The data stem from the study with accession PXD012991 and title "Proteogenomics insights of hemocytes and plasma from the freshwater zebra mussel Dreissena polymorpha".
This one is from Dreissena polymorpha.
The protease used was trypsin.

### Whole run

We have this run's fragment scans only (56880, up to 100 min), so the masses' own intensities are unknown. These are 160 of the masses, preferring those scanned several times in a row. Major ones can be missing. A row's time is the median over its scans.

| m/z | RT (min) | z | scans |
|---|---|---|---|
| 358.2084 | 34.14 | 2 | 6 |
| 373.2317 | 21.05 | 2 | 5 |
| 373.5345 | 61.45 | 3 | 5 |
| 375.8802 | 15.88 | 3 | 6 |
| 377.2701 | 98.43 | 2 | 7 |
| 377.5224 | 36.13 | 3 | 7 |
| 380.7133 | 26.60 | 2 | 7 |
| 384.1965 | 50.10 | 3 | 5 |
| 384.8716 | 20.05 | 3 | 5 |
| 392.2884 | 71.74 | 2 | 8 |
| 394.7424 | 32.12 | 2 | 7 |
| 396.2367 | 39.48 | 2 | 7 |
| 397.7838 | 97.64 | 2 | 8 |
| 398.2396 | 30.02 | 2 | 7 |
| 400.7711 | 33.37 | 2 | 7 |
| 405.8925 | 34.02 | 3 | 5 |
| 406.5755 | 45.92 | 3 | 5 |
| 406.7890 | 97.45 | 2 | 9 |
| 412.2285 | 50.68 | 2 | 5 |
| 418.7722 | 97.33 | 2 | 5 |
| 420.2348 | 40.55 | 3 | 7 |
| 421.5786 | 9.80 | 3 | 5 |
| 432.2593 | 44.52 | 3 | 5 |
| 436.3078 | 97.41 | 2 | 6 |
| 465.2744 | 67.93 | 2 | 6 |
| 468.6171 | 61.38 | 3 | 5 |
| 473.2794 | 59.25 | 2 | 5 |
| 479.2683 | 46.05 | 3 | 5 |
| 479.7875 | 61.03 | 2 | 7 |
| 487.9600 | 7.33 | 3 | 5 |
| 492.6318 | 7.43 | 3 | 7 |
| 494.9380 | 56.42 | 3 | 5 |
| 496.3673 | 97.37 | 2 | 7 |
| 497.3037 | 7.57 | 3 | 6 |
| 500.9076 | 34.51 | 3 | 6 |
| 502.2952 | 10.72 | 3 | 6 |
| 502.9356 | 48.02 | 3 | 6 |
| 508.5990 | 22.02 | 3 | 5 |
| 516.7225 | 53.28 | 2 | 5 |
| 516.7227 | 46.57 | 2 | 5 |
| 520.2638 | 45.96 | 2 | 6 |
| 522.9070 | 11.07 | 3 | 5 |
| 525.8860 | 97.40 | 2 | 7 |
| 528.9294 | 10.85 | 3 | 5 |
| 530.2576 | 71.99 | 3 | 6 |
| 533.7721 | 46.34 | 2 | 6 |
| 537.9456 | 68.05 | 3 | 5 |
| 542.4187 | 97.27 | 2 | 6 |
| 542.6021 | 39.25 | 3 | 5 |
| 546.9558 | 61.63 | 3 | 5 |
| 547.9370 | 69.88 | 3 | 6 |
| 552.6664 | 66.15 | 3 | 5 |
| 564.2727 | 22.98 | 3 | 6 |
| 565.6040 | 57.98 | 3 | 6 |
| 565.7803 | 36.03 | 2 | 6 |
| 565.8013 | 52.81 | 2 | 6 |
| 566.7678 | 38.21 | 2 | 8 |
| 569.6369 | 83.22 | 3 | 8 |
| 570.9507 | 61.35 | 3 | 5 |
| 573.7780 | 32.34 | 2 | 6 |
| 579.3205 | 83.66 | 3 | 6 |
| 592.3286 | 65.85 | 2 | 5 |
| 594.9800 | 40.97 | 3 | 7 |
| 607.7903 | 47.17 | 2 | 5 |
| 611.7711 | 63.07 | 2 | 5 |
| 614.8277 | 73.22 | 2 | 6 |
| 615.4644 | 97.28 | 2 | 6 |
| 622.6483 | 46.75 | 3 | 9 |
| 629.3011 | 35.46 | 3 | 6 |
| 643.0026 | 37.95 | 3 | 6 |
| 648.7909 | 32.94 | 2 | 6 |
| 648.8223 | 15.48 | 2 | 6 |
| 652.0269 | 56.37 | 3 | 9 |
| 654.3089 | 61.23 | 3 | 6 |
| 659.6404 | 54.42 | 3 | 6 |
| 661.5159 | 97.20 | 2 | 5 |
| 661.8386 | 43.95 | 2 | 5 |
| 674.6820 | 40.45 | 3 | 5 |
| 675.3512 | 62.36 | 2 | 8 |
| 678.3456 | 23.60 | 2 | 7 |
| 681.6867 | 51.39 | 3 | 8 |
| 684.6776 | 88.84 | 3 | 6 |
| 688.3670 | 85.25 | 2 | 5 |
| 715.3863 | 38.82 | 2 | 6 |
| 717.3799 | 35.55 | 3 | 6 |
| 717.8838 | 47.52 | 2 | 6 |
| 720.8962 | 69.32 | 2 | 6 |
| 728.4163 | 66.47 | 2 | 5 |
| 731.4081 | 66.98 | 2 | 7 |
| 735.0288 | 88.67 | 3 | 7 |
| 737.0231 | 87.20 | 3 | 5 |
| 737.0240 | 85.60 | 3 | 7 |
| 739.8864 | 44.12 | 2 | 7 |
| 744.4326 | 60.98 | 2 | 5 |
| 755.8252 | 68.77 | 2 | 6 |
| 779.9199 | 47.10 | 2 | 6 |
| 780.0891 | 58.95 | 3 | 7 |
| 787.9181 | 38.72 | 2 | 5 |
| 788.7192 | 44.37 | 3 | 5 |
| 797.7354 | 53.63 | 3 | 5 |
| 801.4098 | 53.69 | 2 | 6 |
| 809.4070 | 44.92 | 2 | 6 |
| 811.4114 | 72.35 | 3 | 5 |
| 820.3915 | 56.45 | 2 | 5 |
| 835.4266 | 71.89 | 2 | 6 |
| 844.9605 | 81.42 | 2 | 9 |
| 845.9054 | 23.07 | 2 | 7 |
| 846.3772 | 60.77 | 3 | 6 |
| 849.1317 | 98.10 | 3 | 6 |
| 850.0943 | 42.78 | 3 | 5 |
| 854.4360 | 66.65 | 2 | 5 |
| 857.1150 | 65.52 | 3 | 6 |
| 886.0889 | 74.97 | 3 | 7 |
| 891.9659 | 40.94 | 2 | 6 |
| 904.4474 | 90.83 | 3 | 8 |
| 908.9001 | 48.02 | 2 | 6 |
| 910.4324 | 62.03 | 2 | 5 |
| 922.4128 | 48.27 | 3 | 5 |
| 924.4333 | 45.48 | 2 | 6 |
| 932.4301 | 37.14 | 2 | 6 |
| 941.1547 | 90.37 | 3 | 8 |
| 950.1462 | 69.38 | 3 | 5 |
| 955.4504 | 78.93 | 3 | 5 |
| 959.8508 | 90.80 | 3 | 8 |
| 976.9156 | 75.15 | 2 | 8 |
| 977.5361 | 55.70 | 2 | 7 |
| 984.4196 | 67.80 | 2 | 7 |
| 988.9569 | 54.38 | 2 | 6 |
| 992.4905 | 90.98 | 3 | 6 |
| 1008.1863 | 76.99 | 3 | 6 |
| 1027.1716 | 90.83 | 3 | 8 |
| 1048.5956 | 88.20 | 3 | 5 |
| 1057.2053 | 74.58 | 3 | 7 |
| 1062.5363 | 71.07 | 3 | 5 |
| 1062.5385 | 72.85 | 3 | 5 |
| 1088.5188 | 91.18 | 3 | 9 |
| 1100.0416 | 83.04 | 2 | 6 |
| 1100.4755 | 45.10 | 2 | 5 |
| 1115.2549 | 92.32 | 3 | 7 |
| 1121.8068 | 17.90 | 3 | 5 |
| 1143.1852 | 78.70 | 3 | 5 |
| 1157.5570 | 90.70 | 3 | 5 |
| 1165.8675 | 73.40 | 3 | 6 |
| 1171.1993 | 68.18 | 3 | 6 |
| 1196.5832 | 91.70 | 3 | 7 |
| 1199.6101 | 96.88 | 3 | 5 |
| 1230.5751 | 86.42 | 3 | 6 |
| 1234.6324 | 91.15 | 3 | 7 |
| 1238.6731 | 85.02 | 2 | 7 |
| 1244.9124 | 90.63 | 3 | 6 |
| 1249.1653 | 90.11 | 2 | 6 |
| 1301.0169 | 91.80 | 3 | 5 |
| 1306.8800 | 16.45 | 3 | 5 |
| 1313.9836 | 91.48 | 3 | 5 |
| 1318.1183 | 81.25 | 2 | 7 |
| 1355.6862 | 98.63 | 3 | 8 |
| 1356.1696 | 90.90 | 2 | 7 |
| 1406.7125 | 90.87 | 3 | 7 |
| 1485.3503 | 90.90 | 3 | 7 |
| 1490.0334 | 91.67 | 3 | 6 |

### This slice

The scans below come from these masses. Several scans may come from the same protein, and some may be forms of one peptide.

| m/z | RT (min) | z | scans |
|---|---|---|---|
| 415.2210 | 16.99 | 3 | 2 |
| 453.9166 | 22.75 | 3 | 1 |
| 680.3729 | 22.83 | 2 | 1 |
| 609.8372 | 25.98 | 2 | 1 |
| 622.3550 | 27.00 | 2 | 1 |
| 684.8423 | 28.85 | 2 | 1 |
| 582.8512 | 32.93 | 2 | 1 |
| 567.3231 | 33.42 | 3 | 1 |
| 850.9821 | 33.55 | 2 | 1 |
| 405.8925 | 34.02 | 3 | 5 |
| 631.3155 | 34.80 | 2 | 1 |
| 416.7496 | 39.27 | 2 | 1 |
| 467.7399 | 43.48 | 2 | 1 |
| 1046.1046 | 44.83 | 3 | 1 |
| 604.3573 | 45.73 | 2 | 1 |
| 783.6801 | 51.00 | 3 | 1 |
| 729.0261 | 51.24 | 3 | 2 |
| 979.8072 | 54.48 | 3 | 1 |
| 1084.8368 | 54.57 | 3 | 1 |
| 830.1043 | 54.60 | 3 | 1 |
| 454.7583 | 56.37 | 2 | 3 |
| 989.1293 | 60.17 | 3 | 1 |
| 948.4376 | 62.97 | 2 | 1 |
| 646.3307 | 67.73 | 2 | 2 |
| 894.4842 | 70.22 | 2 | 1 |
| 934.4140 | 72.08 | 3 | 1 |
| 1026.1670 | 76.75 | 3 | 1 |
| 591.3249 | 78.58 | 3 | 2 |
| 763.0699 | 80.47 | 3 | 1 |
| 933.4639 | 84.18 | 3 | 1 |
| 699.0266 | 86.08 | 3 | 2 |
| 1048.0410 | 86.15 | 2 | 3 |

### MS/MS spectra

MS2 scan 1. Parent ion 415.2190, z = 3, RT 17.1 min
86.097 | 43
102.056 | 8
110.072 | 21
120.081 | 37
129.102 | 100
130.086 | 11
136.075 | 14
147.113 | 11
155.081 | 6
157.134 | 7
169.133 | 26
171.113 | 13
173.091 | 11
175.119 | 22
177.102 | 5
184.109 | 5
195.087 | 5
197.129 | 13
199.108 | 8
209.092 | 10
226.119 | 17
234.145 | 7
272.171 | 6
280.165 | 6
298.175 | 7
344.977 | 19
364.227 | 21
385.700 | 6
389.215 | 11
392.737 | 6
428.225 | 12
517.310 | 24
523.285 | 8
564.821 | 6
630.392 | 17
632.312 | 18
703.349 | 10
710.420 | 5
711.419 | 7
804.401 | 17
Labelled peaks: 147.113 = y1; 234.145 = y2; 428.225 = y4; 632.312 = y6; 703.349 = y7; 804.401 = y8; 129.102 = y1-H2O; 130.086 = y1-NH3; 177.102 = y3-H2O²⁺; 226.119 = b2-H2O; 523.285 = b5-H2O; 280.165 = int PVT-H2O; 298.175 = int PVT; 110.072 = imm(H); 120.081 = imm(F)
Suggested sequence: DKPVTAGFGHSK - confident, 99%
Source protein: Tyrosine-protein kinase (DPMN_113413, A0A9D4QRJ1)

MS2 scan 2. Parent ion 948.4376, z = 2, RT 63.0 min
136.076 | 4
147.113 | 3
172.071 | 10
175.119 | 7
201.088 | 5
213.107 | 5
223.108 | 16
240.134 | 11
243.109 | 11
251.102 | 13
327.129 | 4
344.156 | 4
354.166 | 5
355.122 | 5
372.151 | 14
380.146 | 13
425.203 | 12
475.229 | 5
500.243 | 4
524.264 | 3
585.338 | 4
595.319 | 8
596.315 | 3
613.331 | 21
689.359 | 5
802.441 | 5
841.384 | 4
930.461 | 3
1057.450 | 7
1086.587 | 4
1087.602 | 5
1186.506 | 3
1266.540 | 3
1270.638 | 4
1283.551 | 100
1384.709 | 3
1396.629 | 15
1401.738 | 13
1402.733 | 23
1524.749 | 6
Labelled peaks: 175.119 = y1; 524.264 = y3; 841.384 = y5; 1057.450 = y7; 1186.506 = y8; 1283.551 = y9; 1396.629 = y10; 1524.749 = y11; 172.071 = b2; 243.109 = b3; 372.151 = b4; 500.243 = b5; 613.331 = b6; 1266.540 = y9-NH3; 355.122 = b4-NH3; 595.319 = b6-H2O; 596.315 = b6-NH3; 344.156 = a4; 585.338 = a6; 201.088 = int AE; 136.076 = imm(Y)
Suggested sequence: GNAEKIPESEMWWYR - confident, 99%
Source protein: Uncharacterized protein (DPMN_108189, A0A9D4QKP6)

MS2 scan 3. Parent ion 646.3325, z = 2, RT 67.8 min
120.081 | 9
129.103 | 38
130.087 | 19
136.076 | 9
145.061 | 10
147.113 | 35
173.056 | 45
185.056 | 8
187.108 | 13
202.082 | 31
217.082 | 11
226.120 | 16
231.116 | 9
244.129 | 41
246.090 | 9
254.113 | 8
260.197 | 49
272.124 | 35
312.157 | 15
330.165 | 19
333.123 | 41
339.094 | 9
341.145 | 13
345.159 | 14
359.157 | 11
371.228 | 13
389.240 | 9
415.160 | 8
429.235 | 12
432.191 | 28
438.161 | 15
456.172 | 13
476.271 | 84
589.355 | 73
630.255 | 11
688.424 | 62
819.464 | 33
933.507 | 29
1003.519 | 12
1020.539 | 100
Labelled peaks: 147.113 = y1; 260.197 = y2; 389.240 = y3; 476.271 = y4; 589.355 = y5; 688.424 = y6; 819.464 = y7; 933.507 = y8; 1020.539 = y9; 173.056 = b2; 272.124 = b3; 359.157 = b4; 129.103 = y1-H2O; 130.087 = y1-NH3; 371.228 = y3-H2O; 1003.519 = y9-NH3; 254.113 = b3-H2O; 341.145 = b4-H2O; 456.172 = b5-NH3; 145.061 = a2; 244.129 = a3; 187.108 = int VS; 202.082 = int SN; 217.082 = int SE; 231.116 = int MV; 246.090 = int NM; 312.157 = int ISE-H2O; 330.165 = int ISE; 333.123 = int SNM; 345.159 = int NMV; 429.235 = int VISE; 432.191 = int VSNM
Suggested sequence: DGVSNMVISEIK - confident, 99%
Source protein: Uncharacterized protein (DPMN_108189, A0A9D4QKP6)

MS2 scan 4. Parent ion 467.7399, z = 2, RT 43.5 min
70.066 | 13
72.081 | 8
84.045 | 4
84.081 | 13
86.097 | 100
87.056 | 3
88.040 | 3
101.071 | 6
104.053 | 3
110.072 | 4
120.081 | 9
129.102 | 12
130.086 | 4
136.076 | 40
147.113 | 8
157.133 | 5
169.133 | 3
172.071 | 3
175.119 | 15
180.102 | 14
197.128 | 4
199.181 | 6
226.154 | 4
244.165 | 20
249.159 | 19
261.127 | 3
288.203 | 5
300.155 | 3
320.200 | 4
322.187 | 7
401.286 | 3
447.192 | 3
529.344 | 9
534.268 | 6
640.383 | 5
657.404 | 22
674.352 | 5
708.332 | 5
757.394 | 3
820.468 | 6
Labelled peaks: 147.113 = y1; 244.165 = y2; 674.352 = y6; 261.127 = b2; 447.192 = b4; 129.102 = y1-H2O; 130.086 = y1-NH3; 226.154 = y2-H2O; 757.394 = y7-CH4SO; 197.128 = b2-CH4SO; 300.155 = int ADL; 70.066 = imm(P); 84.081 = imm(K-NH3); 86.097 = imm(L/I); 88.040 = imm(D); 104.053 = imm(M)
Suggested sequence: IM[+15.9949]ADLMPK - confident, 99%
Source protein: Uncharacterized protein (DPMN_108189, A0A9D4QKP6)
Another precursor seems to contribute: LYQQILR (2+, m/z 467.28): 175.119 = y1; 288.203 = y2; 401.286 = y3; 529.344 = y4; 657.404 = y5; 820.468 = y6

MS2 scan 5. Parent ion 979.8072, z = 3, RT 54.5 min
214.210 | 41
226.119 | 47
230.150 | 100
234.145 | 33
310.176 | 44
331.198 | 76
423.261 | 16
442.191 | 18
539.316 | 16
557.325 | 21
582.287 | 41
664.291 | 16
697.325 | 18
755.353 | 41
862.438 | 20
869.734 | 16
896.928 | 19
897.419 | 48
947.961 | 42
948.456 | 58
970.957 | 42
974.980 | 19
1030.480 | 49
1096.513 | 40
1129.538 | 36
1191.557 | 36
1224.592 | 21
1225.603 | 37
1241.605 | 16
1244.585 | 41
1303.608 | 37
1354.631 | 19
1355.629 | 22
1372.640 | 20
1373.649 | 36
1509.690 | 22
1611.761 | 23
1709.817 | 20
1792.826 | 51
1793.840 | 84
Labelled peaks: 310.176 = y2; 582.287 = y5; 697.325 = y6; 1030.480 = y9; 1129.538 = y10; 1244.585 = y11; 1372.640 = y12; 1509.690 = y13; 755.353 = y13²⁺; 1792.826 = y15; 896.928 = y15²⁺; 1303.608 = y23²⁺; 230.150 = b2; 331.198 = b3; 1354.631 = y12-H2O; 1355.629 = y12-NH3; 1224.592 = b12-NH3; 226.119 = int PQ; 442.191 = int PQSE; 1225.603 = b12-NH3 iso1; 1373.649 = y12 iso1; 1793.840 = y15 iso1
Suggested sequence: TKTPQSEATTVPWHQDVGYLDNSAYK selected as M+1 - probable, 90%
Source protein: Phytanoyl-CoA dioxygenase (DPMN_090115, A0A9D4QY18)

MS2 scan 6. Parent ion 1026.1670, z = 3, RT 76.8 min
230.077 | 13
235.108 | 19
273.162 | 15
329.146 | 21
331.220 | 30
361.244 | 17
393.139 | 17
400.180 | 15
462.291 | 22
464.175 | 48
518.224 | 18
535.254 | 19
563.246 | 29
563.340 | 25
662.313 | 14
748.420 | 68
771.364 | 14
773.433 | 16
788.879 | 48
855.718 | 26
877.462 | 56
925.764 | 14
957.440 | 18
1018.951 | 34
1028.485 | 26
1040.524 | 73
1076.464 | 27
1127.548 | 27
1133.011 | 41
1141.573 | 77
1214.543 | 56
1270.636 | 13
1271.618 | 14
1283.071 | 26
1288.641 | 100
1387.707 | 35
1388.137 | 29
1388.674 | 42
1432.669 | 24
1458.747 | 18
Labelled peaks: no ion series assigned
Suggested sequence: no peptide assigned

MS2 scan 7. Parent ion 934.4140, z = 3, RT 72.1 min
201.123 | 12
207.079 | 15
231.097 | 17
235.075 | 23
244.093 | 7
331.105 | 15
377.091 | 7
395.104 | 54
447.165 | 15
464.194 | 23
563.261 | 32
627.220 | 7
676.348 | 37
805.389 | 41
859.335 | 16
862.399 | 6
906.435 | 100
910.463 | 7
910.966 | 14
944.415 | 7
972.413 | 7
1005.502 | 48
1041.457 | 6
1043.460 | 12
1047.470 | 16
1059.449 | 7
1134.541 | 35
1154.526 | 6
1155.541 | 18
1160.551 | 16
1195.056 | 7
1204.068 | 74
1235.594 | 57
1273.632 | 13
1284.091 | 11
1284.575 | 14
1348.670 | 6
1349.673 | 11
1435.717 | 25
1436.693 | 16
Labelled peaks: 464.194 = y3; 563.261 = y4; 676.348 = y5; 805.389 = y6; 906.435 = y7; 1005.502 = y8; 1134.541 = y9; 1235.594 = y10; 1348.670 = y11; 1435.717 = y12; 910.463 = y15²⁺; 1155.541 = y19²⁺; 1204.068 = y20²⁺; 1284.091 = y21²⁺; 235.075 = b2; 395.104 = b3; 627.220 = b10²⁺; 447.165 = y3-NH3; 1195.056 = y20-H2O²⁺; 331.105 = b3-CH4SO; 377.091 = b3-H2O; 207.079 = a2; 201.123 = int IS; 231.097 = int TE; 244.093 = int QD; 910.966 = y15²⁺ iso1
Suggested sequence: M[+15.9949]SC[+57.0215]PSC[+57.0215]QDRDISITEVTELVC[+57.0215]ER - confident, 99%
Source protein: Uncharacterized protein (DPMN_108189, A0A9D4QKP6)

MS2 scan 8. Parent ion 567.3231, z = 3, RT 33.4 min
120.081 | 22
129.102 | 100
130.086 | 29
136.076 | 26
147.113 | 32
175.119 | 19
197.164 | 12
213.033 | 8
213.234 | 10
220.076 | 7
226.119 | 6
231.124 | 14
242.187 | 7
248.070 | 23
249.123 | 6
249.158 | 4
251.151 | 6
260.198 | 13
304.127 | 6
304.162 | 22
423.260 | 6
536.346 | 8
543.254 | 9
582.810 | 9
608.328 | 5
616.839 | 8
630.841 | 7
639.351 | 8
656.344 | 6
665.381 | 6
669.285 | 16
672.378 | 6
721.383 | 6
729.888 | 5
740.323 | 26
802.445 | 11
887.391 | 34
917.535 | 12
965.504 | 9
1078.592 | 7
Labelled peaks: 147.113 = y1; 260.198 = y2; 423.260 = y3; 536.346 = y4; 665.381 = y5; 802.445 = y6; 965.504 = y7; 1078.592 = y8; 608.328 = y9²⁺; 672.378 = y10²⁺; 729.888 = y11²⁺; 242.187 = b2; 582.810 = b9²⁺; 639.351 = b10²⁺; 129.102 = y1-H2O; 130.086 = y1-NH3; 721.383 = y11-NH3²⁺; 630.841 = b10-NH3²⁺; 543.254 = int LYHE; 136.076 = imm(Y)
Suggested sequence: KIDKHLYHELYLK - confident, 99%
Source protein: Ribosomal protein L19 (DPMN_022613, A0A9D4NQE4)

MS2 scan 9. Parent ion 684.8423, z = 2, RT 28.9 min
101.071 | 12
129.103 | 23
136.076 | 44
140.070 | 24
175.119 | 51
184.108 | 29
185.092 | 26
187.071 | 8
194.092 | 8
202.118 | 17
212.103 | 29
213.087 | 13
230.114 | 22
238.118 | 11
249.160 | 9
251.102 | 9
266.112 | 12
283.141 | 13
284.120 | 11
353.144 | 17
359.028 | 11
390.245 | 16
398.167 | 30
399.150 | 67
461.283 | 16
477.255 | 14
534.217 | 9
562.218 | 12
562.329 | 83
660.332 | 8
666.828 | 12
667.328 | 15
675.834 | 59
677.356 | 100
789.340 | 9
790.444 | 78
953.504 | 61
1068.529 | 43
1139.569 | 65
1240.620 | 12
Labelled peaks: 175.119 = y1; 390.245 = y3; 461.283 = y4; 562.329 = y5; 677.356 = y6; 790.444 = y7; 953.504 = y8; 477.255 = y8²⁺; 1068.529 = y9; 1139.569 = y10; 1240.620 = y11; 230.114 = b2; 660.332 = y6-NH3; 212.103 = b2-H2O; 213.087 = b2-NH3; 283.141 = b3-H2O; 284.120 = b3-NH3; 398.167 = b4-H2O; 399.150 = b4-NH3; 562.218 = b5-NH3; 789.340 = b7-H2O; 101.071 = a1; 202.118 = a2; 675.834 = prec-H2O²⁺; 187.071 = int AD; 136.076 = imm(Y)
Suggested sequence: QTADYLDTASKR - confident, 99%
Source protein: Uncharacterized protein (DPMN_108189, A0A9D4QKP6)

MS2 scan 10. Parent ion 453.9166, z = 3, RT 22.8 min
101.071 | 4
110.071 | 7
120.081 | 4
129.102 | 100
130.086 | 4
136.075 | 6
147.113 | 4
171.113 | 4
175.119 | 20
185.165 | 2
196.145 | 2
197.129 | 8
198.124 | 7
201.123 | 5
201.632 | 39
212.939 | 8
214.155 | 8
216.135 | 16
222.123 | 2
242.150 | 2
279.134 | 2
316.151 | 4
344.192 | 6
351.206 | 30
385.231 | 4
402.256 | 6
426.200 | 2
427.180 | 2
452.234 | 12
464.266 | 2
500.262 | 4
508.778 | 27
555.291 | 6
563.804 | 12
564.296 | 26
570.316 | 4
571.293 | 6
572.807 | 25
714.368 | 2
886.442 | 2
Labelled peaks: 175.119 = y1; 402.256 = y3; 201.632 = y3²⁺; 351.206 = y6²⁺; 452.234 = y8²⁺; 508.778 = y9²⁺; 572.807 = y10²⁺; 216.135 = b2; 344.192 = b3; 385.231 = y3-NH3; 500.262 = y4-NH3; 570.316 = y5-H2O; 571.293 = y5-NH3; 886.442 = y8-NH3; 563.804 = y10-H2O²⁺; 564.296 = y10-NH3²⁺; 198.124 = b2-H2O; 201.123 = int LS; 214.155 = int QL-CO; 242.150 = int QL; 316.151 = int LSD; 101.071 = imm(Q)
Suggested sequence: SKQLSDIADARR - confident, 99%
Source protein: Ribosomal protein L19 (DPMN_022613, A0A9D4NQE4)

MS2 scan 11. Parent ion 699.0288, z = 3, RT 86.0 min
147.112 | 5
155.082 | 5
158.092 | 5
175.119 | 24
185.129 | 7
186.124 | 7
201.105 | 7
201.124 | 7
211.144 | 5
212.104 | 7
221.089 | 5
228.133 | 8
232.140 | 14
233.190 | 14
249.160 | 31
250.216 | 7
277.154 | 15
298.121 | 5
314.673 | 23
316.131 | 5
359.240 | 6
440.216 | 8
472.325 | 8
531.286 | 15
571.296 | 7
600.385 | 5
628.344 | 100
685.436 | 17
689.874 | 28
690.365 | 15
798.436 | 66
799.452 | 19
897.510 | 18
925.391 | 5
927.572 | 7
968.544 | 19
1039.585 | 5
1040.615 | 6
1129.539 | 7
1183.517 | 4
Labelled peaks: 175.119 = y1; 232.140 = y2; 531.286 = y5; 628.344 = y6; 314.673 = y6²⁺; 798.436 = y8; 897.510 = y9; 968.544 = y10; 1039.585 = y11; 277.154 = b2; 440.216 = b3; 158.092 = y1-NH3; 925.391 = b8-H2O; 249.160 = a2; 155.082 = int PG; 185.129 = int LA; 201.124 = int SL; 211.144 = int LP; 221.089 = int YG; 228.133 = int AVG; 298.121 = int PMS-H2O; 316.131 = int PMS
Suggested sequence: LYYGMPMSLAAVGLPGLEGR - confident, 99%
Source protein: Uncharacterized protein (DPMN_108189, A0A9D4QKP6)

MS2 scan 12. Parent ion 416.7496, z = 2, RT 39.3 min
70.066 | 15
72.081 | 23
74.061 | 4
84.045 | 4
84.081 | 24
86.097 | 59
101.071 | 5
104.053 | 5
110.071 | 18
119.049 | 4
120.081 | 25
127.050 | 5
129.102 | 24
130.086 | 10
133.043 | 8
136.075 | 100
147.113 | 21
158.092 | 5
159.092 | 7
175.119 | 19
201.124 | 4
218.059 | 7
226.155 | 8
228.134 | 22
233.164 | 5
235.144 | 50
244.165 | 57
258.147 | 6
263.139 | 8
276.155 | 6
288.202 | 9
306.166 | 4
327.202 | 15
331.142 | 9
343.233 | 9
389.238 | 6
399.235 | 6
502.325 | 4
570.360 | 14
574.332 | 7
Labelled peaks: 147.113 = y1; 244.165 = y2; 343.233 = y3; 570.360 = y5; 263.139 = b2; 129.102 = y1-H2O; 130.086 = y1-NH3; 226.155 = y2-H2O; 235.144 = a2; 228.134 = int VQ; 327.202 = int VVQ; 70.066 = imm(P); 72.081 = imm(V); 84.045 = imm(Q-NH3); 84.081 = imm(K-NH3); 101.071 = imm(Q); 136.075 = imm(Y)
Suggested sequence: YVVQVPK - confident, 99%
Source protein: DBC1/CARP1 catalytically inactive NUDIX hydrolase domain-containing protein (DPMN_025438, A0A9D4RBN5)

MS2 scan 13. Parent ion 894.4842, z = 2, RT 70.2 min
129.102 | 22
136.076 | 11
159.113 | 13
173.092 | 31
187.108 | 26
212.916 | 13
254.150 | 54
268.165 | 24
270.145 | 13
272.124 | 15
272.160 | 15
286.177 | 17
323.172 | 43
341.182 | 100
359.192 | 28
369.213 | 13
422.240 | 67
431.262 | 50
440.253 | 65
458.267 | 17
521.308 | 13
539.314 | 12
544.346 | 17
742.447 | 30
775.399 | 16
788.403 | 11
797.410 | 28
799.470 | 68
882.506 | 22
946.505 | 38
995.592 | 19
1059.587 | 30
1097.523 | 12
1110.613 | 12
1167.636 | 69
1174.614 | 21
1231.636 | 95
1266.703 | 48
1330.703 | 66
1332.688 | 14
Labelled peaks: 431.262 = y4; 544.346 = y5; 742.447 = y7; 799.470 = y8; 946.505 = y9; 1059.587 = y10; 1174.614 = y11; 1231.636 = y12; 1330.703 = y13; 173.092 = b2; 272.160 = b3; 359.192 = b4; 129.102 = y1-H2O; 882.506 = y9-CH4SO; 995.592 = y10-CH4SO; 1110.613 = y11-CH4SO; 1167.636 = y12-CH4SO; 1266.703 = y13-CH4SO; 254.150 = b3-H2O; 341.182 = b4-H2O; 440.253 = b5-H2O; 539.314 = b6-H2O; 159.113 = int VS-CO; 187.108 = int VS; 268.165 = int VSV-H2O; 272.124 = int VGD; 286.177 = int VSV; 369.213 = int GPTL
Suggested sequence: ATVSVVGDIM[+15.9949]GPTLGNLK - confident, 99%
Source protein: Uncharacterized protein (DPMN_108189, A0A9D4QKP6)

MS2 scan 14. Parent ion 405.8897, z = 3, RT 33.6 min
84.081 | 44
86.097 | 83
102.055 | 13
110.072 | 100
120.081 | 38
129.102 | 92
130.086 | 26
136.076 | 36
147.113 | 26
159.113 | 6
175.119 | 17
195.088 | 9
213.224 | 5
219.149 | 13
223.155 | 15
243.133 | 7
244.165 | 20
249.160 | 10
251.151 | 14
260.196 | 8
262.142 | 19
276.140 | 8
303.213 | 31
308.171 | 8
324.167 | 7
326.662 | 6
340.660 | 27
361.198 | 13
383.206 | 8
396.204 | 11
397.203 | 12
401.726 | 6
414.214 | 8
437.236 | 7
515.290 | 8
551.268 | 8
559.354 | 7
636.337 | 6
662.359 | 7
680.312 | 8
Relative to scan 8, this peptide measures about 484.30 Da lighter. The peaks in common include that scan's y1 and y2. Shifted by that mass, divided by the ion's charge: scan 8's b9²⁺ to 340.660 (b5²⁺ here), b10²⁺ to 397.203 (b6²⁺ here).
Labelled peaks: 147.113 = y1; 260.196 = y2; 401.726 = y6²⁺; 251.151 = b2; 414.214 = b3; 551.268 = b4; 276.140 = b4²⁺; 680.312 = b5; 340.660 = b5²⁺; 397.203 = b6²⁺; 129.102 = y1-H2O; 130.086 = y1-NH3; 396.204 = b3-H2O; 223.155 = a2; 243.133 = int EL; 84.081 = imm(K-NH3); 86.097 = imm(L/I); 102.055 = imm(E); 110.072 = imm(H); 136.076 = imm(Y)
Suggested sequence: HLYHELYLK - confident, 99%
Source protein: Ribosomal protein L19 (DPMN_022613, A0A9D4NQE4)

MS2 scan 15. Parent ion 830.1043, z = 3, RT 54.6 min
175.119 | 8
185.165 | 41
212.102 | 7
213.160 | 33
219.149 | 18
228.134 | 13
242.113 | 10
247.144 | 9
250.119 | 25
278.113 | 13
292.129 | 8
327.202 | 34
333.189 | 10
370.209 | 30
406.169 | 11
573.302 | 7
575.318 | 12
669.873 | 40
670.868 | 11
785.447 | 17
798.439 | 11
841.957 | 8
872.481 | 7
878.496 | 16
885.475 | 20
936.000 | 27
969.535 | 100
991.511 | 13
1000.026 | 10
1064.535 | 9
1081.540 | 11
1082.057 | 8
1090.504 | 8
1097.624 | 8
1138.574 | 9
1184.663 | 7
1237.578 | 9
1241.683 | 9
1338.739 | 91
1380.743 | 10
Labelled peaks: 175.119 = y1; 333.189 = y3; 575.318 = y5; 785.447 = y7; 872.481 = y8; 969.535 = y9; 1097.624 = y10; 1184.663 = y11; 1241.683 = y12; 1338.739 = y13; 669.873 = y13²⁺; 798.439 = y16²⁺; 841.957 = y17²⁺; 885.475 = y18²⁺; 936.000 = y19²⁺; 1000.026 = y20²⁺; 1138.574 = y22²⁺; 213.160 = b2; 327.202 = b3; 991.511 = y20-NH3²⁺; 185.165 = a2; 228.134 = int LN; 242.113 = int PGS; 250.119 = int NY-CO; 278.113 = int NY; 292.129 = int YQ; 370.209 = int PGSK; 406.169 = int NYQ
Suggested sequence: VLNYQTSSGSLPGSKPSPLLETGR - confident, 99%
Source protein: DBC1/CARP1 catalytically inactive NUDIX hydrolase domain-containing protein (DPMN_025438, A0A9D4RBN5)

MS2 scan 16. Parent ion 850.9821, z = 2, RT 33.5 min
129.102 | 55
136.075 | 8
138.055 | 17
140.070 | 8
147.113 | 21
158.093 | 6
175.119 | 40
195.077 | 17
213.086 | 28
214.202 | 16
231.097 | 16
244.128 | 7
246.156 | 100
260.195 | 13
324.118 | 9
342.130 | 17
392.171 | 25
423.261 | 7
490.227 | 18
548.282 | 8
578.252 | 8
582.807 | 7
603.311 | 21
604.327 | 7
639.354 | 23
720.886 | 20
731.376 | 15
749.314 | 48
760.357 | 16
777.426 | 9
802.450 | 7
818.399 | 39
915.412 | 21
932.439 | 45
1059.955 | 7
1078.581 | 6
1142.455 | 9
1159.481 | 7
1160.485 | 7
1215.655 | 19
Labelled peaks: 147.113 = y1; 260.195 = y2; 423.261 = y3; 802.450 = y6; 1078.581 = y8; 1215.655 = y9; 582.807 = b9²⁺; 639.354 = b10²⁺; 720.886 = b11²⁺; 777.426 = b12²⁺; 129.102 = y1-H2O; 136.075 = imm(Y)
Suggested sequence: KIDKHLYHELYLK selected as M+1 - confident, 99%
Source protein: Ribosomal protein L19 (DPMN_022613, A0A9D4NQE4)

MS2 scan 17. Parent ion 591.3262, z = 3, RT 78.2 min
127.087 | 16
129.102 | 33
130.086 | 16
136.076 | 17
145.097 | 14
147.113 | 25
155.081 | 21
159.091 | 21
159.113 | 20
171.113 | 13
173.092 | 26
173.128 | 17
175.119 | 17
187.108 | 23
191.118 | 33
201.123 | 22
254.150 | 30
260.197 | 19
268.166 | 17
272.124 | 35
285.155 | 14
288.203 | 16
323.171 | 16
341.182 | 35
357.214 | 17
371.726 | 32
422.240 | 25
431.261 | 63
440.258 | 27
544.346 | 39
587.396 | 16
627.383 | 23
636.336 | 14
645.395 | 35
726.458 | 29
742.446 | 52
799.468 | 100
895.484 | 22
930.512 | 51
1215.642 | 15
Relative to scan 13, this peptide measures about 16.00 Da lighter. Recurring here: scan 13's b2, y4, y5, y7 and y8. Moved by the same mass: that scan's y9 to 930.512, y12 to 1215.642.
Labelled peaks: 147.113 = y1; 260.197 = y2; 431.261 = y4; 544.346 = y5; 645.395 = y6; 742.446 = y7; 371.726 = y7²⁺; 799.468 = y8; 930.512 = y9; 1215.642 = y12; 173.092 = b2; 129.102 = y1-H2O; 130.086 = y1-NH3; 357.214 = y3-NH3; 627.383 = y6-H2O; 155.081 = b2-H2O; 254.150 = b3-H2O; 341.182 = b4-H2O; 145.097 = a2; 159.113 = int VS-CO; 171.113 = int LG; 173.128 = int TV-CO; 187.108 = int VS; 201.123 = int TV; 272.124 = int VGD; 285.155 = int LGN
Suggested sequence: ATVSVVGDIMGPTLGNLK - confident, 99%
Source protein: Uncharacterized protein (DPMN_108189, A0A9D4QKP6)

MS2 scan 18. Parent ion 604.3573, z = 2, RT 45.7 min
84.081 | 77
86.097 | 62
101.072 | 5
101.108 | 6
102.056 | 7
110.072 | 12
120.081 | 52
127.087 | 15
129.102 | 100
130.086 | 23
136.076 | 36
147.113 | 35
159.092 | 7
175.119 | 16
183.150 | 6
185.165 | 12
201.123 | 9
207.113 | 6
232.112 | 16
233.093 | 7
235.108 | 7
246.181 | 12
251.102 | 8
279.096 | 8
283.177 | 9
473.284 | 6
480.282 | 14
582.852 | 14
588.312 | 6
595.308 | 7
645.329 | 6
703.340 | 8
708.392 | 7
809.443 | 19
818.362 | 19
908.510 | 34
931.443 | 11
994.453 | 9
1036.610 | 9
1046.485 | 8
Labelled peaks: 147.113 = y1; 246.181 = y2; 480.282 = y4; 595.308 = y5; 708.392 = y6; 809.443 = y7; 908.510 = y8; 1036.610 = y9; 129.102 = y1-H2O; 130.086 = y1-NH3; 283.177 = b2-NH3; 84.081 = imm(K-NH3); 86.097 = imm(L/I); 101.108 = imm(K); 120.081 = imm(F)
Suggested sequence: K[+43.0058]KVTLDSFVK - likely, 65%; else KK[+43.0058]VTLDSFVK - unlikely, 15%; else [+43.0058]-KKVTLDSFVK - unlikely, 5%
Source protein: Uncharacterized protein (DPMN_108189, A0A9D4QKP6)

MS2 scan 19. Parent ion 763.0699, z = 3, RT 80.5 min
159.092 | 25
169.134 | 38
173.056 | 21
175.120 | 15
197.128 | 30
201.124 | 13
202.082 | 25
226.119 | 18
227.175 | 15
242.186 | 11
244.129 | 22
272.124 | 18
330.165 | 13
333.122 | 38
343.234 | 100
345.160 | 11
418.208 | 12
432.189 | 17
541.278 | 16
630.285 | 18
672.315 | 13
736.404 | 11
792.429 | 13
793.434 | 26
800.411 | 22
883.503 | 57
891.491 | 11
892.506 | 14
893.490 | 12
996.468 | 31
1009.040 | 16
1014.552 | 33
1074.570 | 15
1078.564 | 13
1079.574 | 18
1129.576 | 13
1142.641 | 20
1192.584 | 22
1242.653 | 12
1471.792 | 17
Compared with scan 3, this peptide measures about 995.54 Da heavier. Shared peaks include that scan's b2 and b3. Moved by the same mass: that scan's y1 to 1142.641 (y10 here), y4 to 1471.792 (y13 here).
Labelled peaks: 343.234 = y3; 883.503 = y8; 1014.552 = y9; 1142.641 = y10; 1471.792 = y13; 736.404 = y13²⁺; 173.056 = b2; 272.124 = b3; 244.129 = a3; 330.165 = int ISE; 333.122 = int SNM; 345.160 = int NMV; 432.189 = int VSNM; 541.278 = int PTGWV; 159.092 = imm(W)
Suggested sequence: DGVSNMVISEIKMPTGWVPVK - probable, 90%
Source protein: Uncharacterized protein (DPMN_108189, A0A9D4QKP6)

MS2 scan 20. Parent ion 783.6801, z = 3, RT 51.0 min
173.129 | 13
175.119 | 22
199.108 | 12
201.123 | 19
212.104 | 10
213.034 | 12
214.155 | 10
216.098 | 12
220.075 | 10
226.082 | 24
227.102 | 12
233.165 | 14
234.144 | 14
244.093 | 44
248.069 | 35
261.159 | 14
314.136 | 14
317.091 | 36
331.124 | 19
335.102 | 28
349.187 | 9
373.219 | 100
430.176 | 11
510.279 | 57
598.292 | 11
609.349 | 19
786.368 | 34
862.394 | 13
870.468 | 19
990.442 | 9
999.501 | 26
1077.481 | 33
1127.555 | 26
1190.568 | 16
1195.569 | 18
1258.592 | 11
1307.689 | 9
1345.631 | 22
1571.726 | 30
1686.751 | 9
Labelled peaks: 175.119 = y1; 373.219 = y3; 510.279 = y4; 609.349 = y5; 999.501 = y8; 1127.555 = y9; 1258.592 = y10; 1345.631 = y11; 1571.726 = y13; 786.368 = y13²⁺; 1686.751 = y14; 248.069 = b2; 335.102 = b3; 317.091 = b3-H2O; 430.176 = b4-H2O; 220.075 = a2; 173.129 = int SL-CO; 199.108 = int PT; 201.123 = int SL; 216.098 = int SQ; 227.102 = int PE; 244.093 = int QD; 314.136 = int PES; 331.124 = int SQD
Suggested sequence: SC[+57.0215]SLSQDPESMQENFVHPTR - confident, 99%
Source protein: DBC1/CARP1 catalytically inactive NUDIX hydrolase domain-containing protein (DPMN_025438, A0A9D4RBN5)

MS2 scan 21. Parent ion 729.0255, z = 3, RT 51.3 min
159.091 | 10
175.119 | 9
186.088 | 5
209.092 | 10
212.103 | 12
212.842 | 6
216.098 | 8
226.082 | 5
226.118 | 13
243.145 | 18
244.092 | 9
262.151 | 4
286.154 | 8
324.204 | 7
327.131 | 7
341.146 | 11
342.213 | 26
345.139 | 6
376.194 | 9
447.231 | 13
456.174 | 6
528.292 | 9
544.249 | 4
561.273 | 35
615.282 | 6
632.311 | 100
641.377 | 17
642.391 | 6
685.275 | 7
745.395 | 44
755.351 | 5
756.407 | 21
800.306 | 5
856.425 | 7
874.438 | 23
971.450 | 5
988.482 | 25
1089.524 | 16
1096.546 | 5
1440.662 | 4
Labelled peaks: 175.119 = y1; 262.151 = y2; 376.194 = y3; 447.231 = y4; 561.273 = y5; 632.311 = y6; 745.395 = y7; 874.438 = y8; 988.482 = y9; 1089.524 = y10; 243.145 = b2; 342.213 = b3; 528.292 = b4; 641.377 = b5; 756.407 = b6; 1096.546 = b9; 1440.662 = b12; 544.249 = y5-NH3; 615.282 = y6-NH3; 856.425 = y8-H2O; 971.450 = y9-NH3; 226.118 = b2-NH3; 324.204 = b3-H2O; 186.088 = int AN; 212.103 = int PN; 216.098 = int TN; 226.082 = int NE-H2O; 244.092 = int NE; 286.154 = int VW; 327.131 = int DPN; 341.146 = int PNE; 345.139 = int NET; 456.174 = int DPNE; 685.275 = int PNETNE; 159.091 = imm(W)
Suggested sequence: NKVWLDPNETNEIANANSR - confident, 99%
Source protein: Ribosomal protein L19 (DPMN_022613, A0A9D4NQE4)

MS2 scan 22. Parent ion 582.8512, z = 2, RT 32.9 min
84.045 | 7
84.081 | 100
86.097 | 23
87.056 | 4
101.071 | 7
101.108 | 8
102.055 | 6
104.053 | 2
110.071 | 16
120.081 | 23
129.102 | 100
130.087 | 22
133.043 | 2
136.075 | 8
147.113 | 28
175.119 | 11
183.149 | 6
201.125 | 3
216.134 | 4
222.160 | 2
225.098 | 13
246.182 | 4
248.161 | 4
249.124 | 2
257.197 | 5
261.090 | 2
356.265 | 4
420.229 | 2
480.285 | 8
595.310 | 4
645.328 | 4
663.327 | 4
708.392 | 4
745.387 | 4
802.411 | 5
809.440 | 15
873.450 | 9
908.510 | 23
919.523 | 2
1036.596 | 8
Labelled peaks: 147.113 = y1; 246.182 = y2; 480.285 = y4; 595.310 = y5; 708.392 = y6; 809.440 = y7; 908.510 = y8; 1036.596 = y9; 257.197 = b2; 356.265 = b3; 919.523 = b8; 129.102 = y1-H2O; 130.087 = y1-NH3; 101.108 = a1; 84.081 = imm(K-NH3); 86.097 = imm(L/I); 120.081 = imm(F)
Suggested sequence: KKVTLDSFVK - confident, 99%
Source protein: Uncharacterized protein (DPMN_108189, A0A9D4QKP6)

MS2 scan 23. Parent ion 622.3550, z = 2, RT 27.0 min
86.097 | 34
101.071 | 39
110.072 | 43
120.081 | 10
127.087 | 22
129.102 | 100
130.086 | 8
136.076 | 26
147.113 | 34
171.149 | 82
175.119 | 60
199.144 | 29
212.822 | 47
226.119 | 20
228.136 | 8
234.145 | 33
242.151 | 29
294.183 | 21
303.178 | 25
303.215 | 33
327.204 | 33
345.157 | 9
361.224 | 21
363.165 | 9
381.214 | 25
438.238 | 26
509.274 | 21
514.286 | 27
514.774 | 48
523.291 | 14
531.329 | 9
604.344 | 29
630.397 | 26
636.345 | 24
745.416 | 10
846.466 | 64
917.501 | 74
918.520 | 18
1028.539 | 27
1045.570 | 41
Labelled peaks: 175.119 = y1; 303.215 = y2; 531.329 = y4; 630.397 = y5; 745.416 = y6; 846.466 = y7; 917.501 = y8; 1045.570 = y9; 523.291 = y9²⁺; 199.144 = b2; 327.204 = b3; 1028.539 = y9-NH3; 514.286 = y9-H2O²⁺; 514.774 = y9-NH3²⁺; 381.214 = b4-NH3; 171.149 = a2; 228.136 = int VQ; 101.071 = imm(Q)
Suggested sequence: VVQATDVVEKR - confident, 99%
Source protein: DBC1/CARP1 catalytically inactive NUDIX hydrolase domain-containing protein (DPMN_025438, A0A9D4RBN5)

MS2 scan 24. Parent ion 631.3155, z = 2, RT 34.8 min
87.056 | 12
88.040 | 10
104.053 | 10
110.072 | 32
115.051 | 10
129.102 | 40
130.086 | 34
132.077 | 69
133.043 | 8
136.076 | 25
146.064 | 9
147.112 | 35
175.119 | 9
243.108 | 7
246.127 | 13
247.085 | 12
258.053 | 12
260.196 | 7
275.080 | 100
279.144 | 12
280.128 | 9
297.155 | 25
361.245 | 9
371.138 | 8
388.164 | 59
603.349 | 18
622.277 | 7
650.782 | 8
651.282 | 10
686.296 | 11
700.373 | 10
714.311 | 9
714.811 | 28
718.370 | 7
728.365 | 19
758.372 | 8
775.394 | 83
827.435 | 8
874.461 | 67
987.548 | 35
Labelled peaks: 147.112 = y1; 260.196 = y2; 361.245 = y3; 603.349 = y5; 718.370 = y6; 775.394 = y7; 874.461 = y8; 987.548 = y9; 275.080 = b2; 388.164 = b3; 129.102 = y1-H2O; 130.086 = y1-NH3; 758.372 = y7-NH3; 258.053 = b2-NH3; 371.138 = b3-NH3; 87.056 = a1; 247.085 = a2; 243.108 = int NQ; 88.040 = imm(D); 133.043 = imm(C(cam))
Suggested sequence: NC[+57.0215]LVGDNQTIK - confident, 99%
Source protein: Tyrosine-protein kinase (DPMN_113413, A0A9D4QRJ1)

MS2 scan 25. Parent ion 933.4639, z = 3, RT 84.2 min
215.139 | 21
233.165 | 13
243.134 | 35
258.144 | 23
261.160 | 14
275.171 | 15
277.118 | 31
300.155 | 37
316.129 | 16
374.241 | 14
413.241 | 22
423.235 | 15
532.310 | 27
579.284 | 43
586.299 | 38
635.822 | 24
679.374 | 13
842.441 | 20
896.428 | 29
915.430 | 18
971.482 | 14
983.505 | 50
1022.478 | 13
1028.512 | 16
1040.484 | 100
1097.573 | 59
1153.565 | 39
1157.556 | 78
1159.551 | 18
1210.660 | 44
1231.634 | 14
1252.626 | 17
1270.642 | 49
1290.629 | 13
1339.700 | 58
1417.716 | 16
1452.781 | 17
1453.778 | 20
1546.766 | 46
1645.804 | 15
Labelled peaks: 275.171 = y2; 374.241 = y3; 532.310 = y5; 679.374 = y6; 896.428 = y8; 1040.484 = y10; 1153.565 = y11; 1252.626 = y12; 316.129 = b2; 915.430 = b7; 1028.512 = b8; 1157.556 = b9; 579.284 = b9²⁺; 1270.642 = b10; 635.822 = b10²⁺; 1417.716 = b11; 1546.766 = b12; 1645.804 = b13; 258.144 = y2-NH3; 1022.478 = y10-H2O; 971.482 = b17-H2O²⁺; 215.139 = int EI-CO; 233.165 = int LF-CO; 243.134 = int EI; 261.160 = int LF; 277.118 = int FE
Suggested sequence: WEINRSELELFEVLGSGC[+57.0215]FGTVQK - confident, 99%
Source protein: Tyrosine-protein kinase (DPMN_113413, A0A9D4QRJ1)
Another precursor seems to contribute: GLELLELNGQLVYFTR (2+, m/z 933.01): 300.155 = b3; 413.241 = b4; 423.235 = y3; 586.299 = y4; 1097.573 = y9; 1210.660 = y10; 1339.700 = y11; 1452.781 = y12

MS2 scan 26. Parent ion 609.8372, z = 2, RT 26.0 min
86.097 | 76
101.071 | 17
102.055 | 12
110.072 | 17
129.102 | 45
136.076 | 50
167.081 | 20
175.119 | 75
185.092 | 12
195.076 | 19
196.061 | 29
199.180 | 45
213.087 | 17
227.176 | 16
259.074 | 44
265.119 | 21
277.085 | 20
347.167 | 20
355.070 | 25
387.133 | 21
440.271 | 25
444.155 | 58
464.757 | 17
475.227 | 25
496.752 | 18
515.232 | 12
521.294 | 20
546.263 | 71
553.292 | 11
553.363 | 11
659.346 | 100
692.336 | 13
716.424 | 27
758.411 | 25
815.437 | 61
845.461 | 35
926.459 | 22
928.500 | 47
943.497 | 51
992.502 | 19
Labelled peaks: 175.119 = y1; 440.271 = y3; 553.363 = y4; 716.424 = y5; 845.461 = y6; 992.502 = y7; 496.752 = y7²⁺; 553.292 = y8²⁺; 227.176 = b2; 928.500 = y7-CH4SO; 464.757 = y7-CH4SO²⁺; 521.294 = y8-CH4SO²⁺; 199.180 = a2; 86.097 = imm(L/I); 102.055 = imm(E); 110.072 = imm(H); 136.076 = imm(Y)
Suggested sequence: ILM[+15.9949]EYIHKR - confident, 99%
Source protein: Ribosomal protein L19 (DPMN_022613, A0A9D4NQE4)
Another precursor seems to contribute: EM[+15.9949]QGVLAEGNR (2+, m/z 610.29): 277.085 = b2; 475.227 = y4; 546.263 = y5; 659.346 = y6; 758.411 = y7; 815.437 = y8; 943.497 = y9

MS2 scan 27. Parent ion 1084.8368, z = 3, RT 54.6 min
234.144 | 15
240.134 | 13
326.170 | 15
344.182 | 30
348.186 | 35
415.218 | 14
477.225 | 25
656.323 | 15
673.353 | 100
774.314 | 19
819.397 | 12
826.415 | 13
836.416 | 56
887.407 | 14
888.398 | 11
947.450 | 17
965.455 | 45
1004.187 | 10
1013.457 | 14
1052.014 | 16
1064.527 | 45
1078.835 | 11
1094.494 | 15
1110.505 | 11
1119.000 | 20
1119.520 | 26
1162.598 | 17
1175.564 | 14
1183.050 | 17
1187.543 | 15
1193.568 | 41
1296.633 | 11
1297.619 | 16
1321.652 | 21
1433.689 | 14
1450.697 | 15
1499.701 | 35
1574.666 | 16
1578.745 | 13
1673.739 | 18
Labelled peaks: 234.144 = y2; 348.186 = y3; 477.225 = y4; 673.353 = y6; 836.416 = y7; 965.455 = y8; 1064.527 = y9; 1193.568 = y10; 1321.652 = y11; 1450.697 = y12; 1578.745 = y13; 1119.000 = y19²⁺; 1183.050 = y20²⁺; 344.182 = b3; 415.218 = b4; 774.314 = b7; 887.407 = b8; 1187.543 = b11; 1574.666 = b14; 1673.739 = b15; 1094.494 = b19²⁺; 656.323 = y6-NH3; 819.397 = y7-NH3; 947.450 = y8-H2O; 1175.564 = y10-H2O; 1433.689 = y12-NH3; 1110.505 = y19-NH3²⁺; 326.170 = b3-H2O; 1078.835 = prec-NH3³⁺
Suggested sequence: TLEAEDDLKGDEEEVQEKEVEYPVENSK selected as M+1 - confident, 99%
Source protein: Uncharacterized protein (DPMN_034382, A0A9D4M7G5)

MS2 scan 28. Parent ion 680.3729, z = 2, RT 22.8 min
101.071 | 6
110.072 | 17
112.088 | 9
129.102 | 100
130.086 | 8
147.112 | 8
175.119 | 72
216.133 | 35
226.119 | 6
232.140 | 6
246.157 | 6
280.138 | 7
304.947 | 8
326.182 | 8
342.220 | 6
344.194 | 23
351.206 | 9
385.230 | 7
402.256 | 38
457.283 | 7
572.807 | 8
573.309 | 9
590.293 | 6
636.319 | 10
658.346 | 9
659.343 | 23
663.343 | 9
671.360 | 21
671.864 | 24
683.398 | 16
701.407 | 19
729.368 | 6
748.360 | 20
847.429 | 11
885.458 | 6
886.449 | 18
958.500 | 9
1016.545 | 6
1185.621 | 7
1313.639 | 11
The same neutral mass as scan 10, at another charge and at about the same time. The peaks in common include that scan's b2, b3, y1, y3, y6²⁺ and y10²⁺.
Labelled peaks: 175.119 = y1; 402.256 = y3; 701.407 = y6; 351.206 = y6²⁺; 1016.545 = y9; 572.807 = y10²⁺; 216.133 = b2; 344.194 = b3; 457.283 = b4; 659.343 = b6; 958.500 = b9; 1185.621 = b11; 385.230 = y3-NH3; 683.398 = y6-H2O; 885.458 = y8-H2O; 886.449 = y8-NH3; 326.182 = b3-H2O; 671.360 = prec-H2O²⁺; 671.864 = prec-NH3²⁺; 101.071 = imm(Q); 112.088 = imm(R-NH3); 573.309 = y10²⁺ iso1
Suggested sequence: SKQLSDIADARR - confident, 99%
Source protein: Ribosomal protein L19 (DPMN_022613, A0A9D4NQE4)

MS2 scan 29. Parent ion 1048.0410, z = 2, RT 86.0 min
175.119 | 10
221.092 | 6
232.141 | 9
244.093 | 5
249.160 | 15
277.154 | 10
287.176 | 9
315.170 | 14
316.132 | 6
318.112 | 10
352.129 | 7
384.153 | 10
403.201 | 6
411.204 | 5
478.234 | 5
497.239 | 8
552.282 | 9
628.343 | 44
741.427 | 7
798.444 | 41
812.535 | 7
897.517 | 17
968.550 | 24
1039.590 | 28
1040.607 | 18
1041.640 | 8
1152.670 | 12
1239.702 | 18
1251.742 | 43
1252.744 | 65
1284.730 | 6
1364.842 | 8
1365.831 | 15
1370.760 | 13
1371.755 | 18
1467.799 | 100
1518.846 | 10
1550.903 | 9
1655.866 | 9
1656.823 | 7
Same neutral mass as scan 11, at another charge and at about the same time. Recurring here: that scan's b2, y1, y2, y6, y8, y9, y10 and y11.
Labelled peaks: 175.119 = y1; 232.141 = y2; 628.343 = y6; 741.427 = y7; 798.444 = y8; 897.517 = y9; 968.550 = y10; 1039.590 = y11; 1152.670 = y12; 1239.702 = y13; 1370.760 = y14; 1467.799 = y15; 1655.866 = y17; 277.154 = b2; 497.239 = b4; 249.160 = a2; 221.092 = int YG; 316.132 = int PMS; 384.153 = int YYG; 403.201 = int MSLA; 1371.755 = y14 iso1
Suggested sequence: LYYGMPMSLAAVGLPGLEGR - confident, 99%
Source protein: Uncharacterized protein (DPMN_108189, A0A9D4QKP6)

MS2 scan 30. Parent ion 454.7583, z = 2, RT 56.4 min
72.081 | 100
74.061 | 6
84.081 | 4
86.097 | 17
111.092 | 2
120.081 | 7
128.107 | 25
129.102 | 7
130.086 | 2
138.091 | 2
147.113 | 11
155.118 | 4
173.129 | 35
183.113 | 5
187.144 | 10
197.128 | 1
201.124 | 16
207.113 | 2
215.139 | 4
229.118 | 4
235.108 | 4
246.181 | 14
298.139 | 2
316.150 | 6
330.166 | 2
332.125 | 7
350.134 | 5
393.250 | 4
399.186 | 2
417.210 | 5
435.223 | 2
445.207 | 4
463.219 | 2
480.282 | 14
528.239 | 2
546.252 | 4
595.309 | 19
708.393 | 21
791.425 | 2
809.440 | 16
Against scan 22, this peptide measures about 256.19 Da lighter. The peaks in common include scan 22's y1, y2, y4, y5, y6 and y7.
Labelled peaks: 147.113 = y1; 246.181 = y2; 393.250 = y3; 480.282 = y4; 595.309 = y5; 708.393 = y6; 809.440 = y7; 201.124 = b2; 129.102 = y1-H2O; 130.086 = y1-NH3; 791.425 = y7-H2O; 183.113 = b2-H2O; 173.129 = a2; 187.144 = int TL-CO; 197.128 = int TL-H2O; 207.113 = int SF-CO; 215.139 = int TL; 229.118 = int LD; 235.108 = int SF; 298.139 = int LDS-H2O; 316.150 = int LDS; 330.166 = int TLD; 332.125 = int DSF-H2O; 350.134 = int DSF; 463.219 = int LDSF; 72.081 = imm(V); 74.061 = imm(T); 84.081 = imm(K-NH3); 86.097 = imm(L/I); 120.081 = imm(F)
Suggested sequence: VTLDSFVK - confident, 99%
Source protein: Uncharacterized protein (DPMN_108189, A0A9D4QKP6)

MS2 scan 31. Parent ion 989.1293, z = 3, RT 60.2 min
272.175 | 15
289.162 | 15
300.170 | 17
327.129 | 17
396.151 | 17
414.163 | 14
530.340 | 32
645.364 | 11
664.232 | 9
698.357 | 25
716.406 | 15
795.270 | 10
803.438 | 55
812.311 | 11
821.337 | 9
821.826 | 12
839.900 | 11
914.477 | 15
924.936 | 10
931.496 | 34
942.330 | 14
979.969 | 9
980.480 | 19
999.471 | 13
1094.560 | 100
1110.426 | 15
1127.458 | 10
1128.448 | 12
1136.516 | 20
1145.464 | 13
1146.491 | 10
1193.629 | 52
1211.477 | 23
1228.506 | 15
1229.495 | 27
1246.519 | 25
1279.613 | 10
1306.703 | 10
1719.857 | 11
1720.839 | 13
Labelled peaks: 289.162 = y3; 530.340 = y5; 645.364 = y6; 716.406 = y7; 803.438 = y8; 931.496 = y9; 1094.560 = y10; 1193.629 = y11; 1306.703 = y12; 1719.857 = y16; 1145.464 = b11; 1246.519 = b12; 914.477 = y9-NH3; 664.232 = b7-NH3; 795.270 = b8-NH3; 942.330 = b9-NH3; 1127.458 = b11-H2O; 1128.448 = b11-NH3; 1228.506 = b12-H2O; 1229.495 = b12-NH3; 821.337 = b16-H2O²⁺; 821.826 = b16-NH3²⁺; 327.129 = int PDN; 414.163 = int PDNS
Suggested sequence: QDGGGEHMFSVTPDNSLVYQSADLKGGR - probable, 90%
Source protein: Uncharacterized protein (DPMN_108189, A0A9D4QKP6)

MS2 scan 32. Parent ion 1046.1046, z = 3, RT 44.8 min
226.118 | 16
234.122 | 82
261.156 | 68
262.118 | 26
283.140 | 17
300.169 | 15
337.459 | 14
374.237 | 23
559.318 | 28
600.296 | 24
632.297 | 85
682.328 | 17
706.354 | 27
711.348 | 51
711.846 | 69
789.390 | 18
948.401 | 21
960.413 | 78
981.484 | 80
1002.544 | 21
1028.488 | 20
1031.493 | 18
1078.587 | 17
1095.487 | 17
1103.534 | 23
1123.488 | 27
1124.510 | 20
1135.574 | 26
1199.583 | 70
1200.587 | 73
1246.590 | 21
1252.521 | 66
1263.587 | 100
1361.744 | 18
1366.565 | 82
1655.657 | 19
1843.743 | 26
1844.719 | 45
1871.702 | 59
Labelled peaks: no ion series assigned
Suggested sequence: unassigned

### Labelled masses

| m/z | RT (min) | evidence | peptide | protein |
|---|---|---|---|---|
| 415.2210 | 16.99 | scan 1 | DKPVTAGFGHSK | Tyrosine-protein kinase (A0A9D4QRJ1) |
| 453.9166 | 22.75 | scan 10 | SKQLSDIADARR | Ribosomal protein L19 (A0A9D4NQE4) |
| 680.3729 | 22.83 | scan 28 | SKQLSDIADARR | Ribosomal protein L19 (A0A9D4NQE4) |
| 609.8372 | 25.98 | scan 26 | ILM[+15.9949]EYIHKR | Ribosomal protein L19 (A0A9D4NQE4) |
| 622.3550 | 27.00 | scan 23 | VVQATDVVEKR | DBC1/CARP1 catalytically inactive NUDIX hydrolase domain-containing protein (A0A9D4RBN5) |
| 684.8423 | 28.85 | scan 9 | QTADYLDTASKR | Uncharacterized protein (A0A9D4QKP6) |
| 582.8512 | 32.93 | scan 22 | KKVTLDSFVK | Uncharacterized protein (A0A9D4QKP6) |
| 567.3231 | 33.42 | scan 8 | KIDKHLYHELYLK | Ribosomal protein L19 (A0A9D4NQE4) |
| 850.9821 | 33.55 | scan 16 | KIDKHLYHELYLK selected as M+1 | Ribosomal protein L19 (A0A9D4NQE4) |
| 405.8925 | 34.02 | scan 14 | HLYHELYLK | Ribosomal protein L19 (A0A9D4NQE4) |
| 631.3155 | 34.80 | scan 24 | NC[+57.0215]LVGDNQTIK | Tyrosine-protein kinase (A0A9D4QRJ1) |
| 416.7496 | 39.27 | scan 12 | YVVQVPK | DBC1/CARP1 catalytically inactive NUDIX hydrolase domain-containing protein (A0A9D4RBN5) |
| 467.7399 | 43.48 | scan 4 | IM[+15.9949]ADLMPK | Uncharacterized protein (A0A9D4QKP6) |
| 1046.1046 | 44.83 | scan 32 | unknown | - |
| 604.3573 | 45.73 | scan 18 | K[+43.0058]KVTLDSFVK (site uncertain) | Uncharacterized protein (A0A9D4QKP6) |
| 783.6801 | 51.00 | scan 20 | SC[+57.0215]SLSQDPESMQENFVHPTR | DBC1/CARP1 catalytically inactive NUDIX hydrolase domain-containing protein (A0A9D4RBN5) |
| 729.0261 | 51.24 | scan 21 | NKVWLDPNETNEIANANSR | Ribosomal protein L19 (A0A9D4NQE4) |
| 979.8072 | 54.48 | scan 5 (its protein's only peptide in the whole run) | TKTPQSEATTVPWHQDVGYLDNSAYK selected as M+1 | Phytanoyl-CoA dioxygenase (A0A9D4QY18) (rests on one peptide) |
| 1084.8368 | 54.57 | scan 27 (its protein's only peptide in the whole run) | TLEAEDDLKGDEEEVQEKEVEYPVENSK selected as M+1 | Uncharacterized protein (A0A9D4M7G5) (rests on one peptide) |
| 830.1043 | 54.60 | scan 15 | VLNYQTSSGSLPGSKPSPLLETGR | DBC1/CARP1 catalytically inactive NUDIX hydrolase domain-containing protein (A0A9D4RBN5) |
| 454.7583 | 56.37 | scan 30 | VTLDSFVK | Uncharacterized protein (A0A9D4QKP6) |
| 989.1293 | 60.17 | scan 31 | QDGGGEHMFSVTPDNSLVYQSADLKGGR | Uncharacterized protein (A0A9D4QKP6) |
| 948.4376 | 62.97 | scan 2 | GNAEKIPESEMWWYR | Uncharacterized protein (A0A9D4QKP6) |
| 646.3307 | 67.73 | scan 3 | DGVSNMVISEIK | Uncharacterized protein (A0A9D4QKP6) |
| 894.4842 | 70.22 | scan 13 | ATVSVVGDIM[+15.9949]GPTLGNLK | Uncharacterized protein (A0A9D4QKP6) |
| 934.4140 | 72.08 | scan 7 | M[+15.9949]SC[+57.0215]PSC[+57.0215]QDRDISITEVTELVC[+57.0215]ER | Uncharacterized protein (A0A9D4QKP6) |
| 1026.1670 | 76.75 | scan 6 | unknown | - |
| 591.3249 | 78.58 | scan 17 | ATVSVVGDIMGPTLGNLK | Uncharacterized protein (A0A9D4QKP6) |
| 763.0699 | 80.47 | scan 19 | DGVSNMVISEIKMPTGWVPVK | Uncharacterized protein (A0A9D4QKP6) |
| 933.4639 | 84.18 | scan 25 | WEINRSELELFEVLGSGC[+57.0215]FGTVQK | Tyrosine-protein kinase (A0A9D4QRJ1) |
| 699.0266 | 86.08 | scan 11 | LYYGMPMSLAAVGLPGLEGR | Uncharacterized protein (A0A9D4QKP6) |
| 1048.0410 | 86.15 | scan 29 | LYYGMPMSLAAVGLPGLEGR | Uncharacterized protein (A0A9D4QKP6) |

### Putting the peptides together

- Scans 1, 24 and 25: 3 peptides of Tyrosine-protein kinase (DPMN_113413, A0A9D4QRJ1). These scans cover residues 333-368 and 477-487 of its 494 residues.
- Scans 2, 3, 4, 7, 9, 11, 13, 17, 18, 19, 22, 29, 30 and 31: 11 peptides of Uncharacterized protein (DPMN_108189, A0A9D4QKP6). These scans cover residues 53-84, 315-332, 554-568, 644-671, 733-753, 861-883 and 903-920 of its 1010 residues.
- Scans 8, 10, 14, 16, 21, 26 and 28: 5 peptides of Ribosomal protein L19 (DPMN_022613, A0A9D4NQE4). These scans cover residues 20-38, 114-126, 137-145 and 152-163 of its 195 residues.
- Scans 12, 15, 20 and 23: 4 peptides of DBC1/CARP1 catalytically inactive NUDIX hydrolase domain-containing protein (DPMN_025438, A0A9D4RBN5). These scans cover residues 171-194, 243-253, 285-291 and 387-406 of its 544 residues.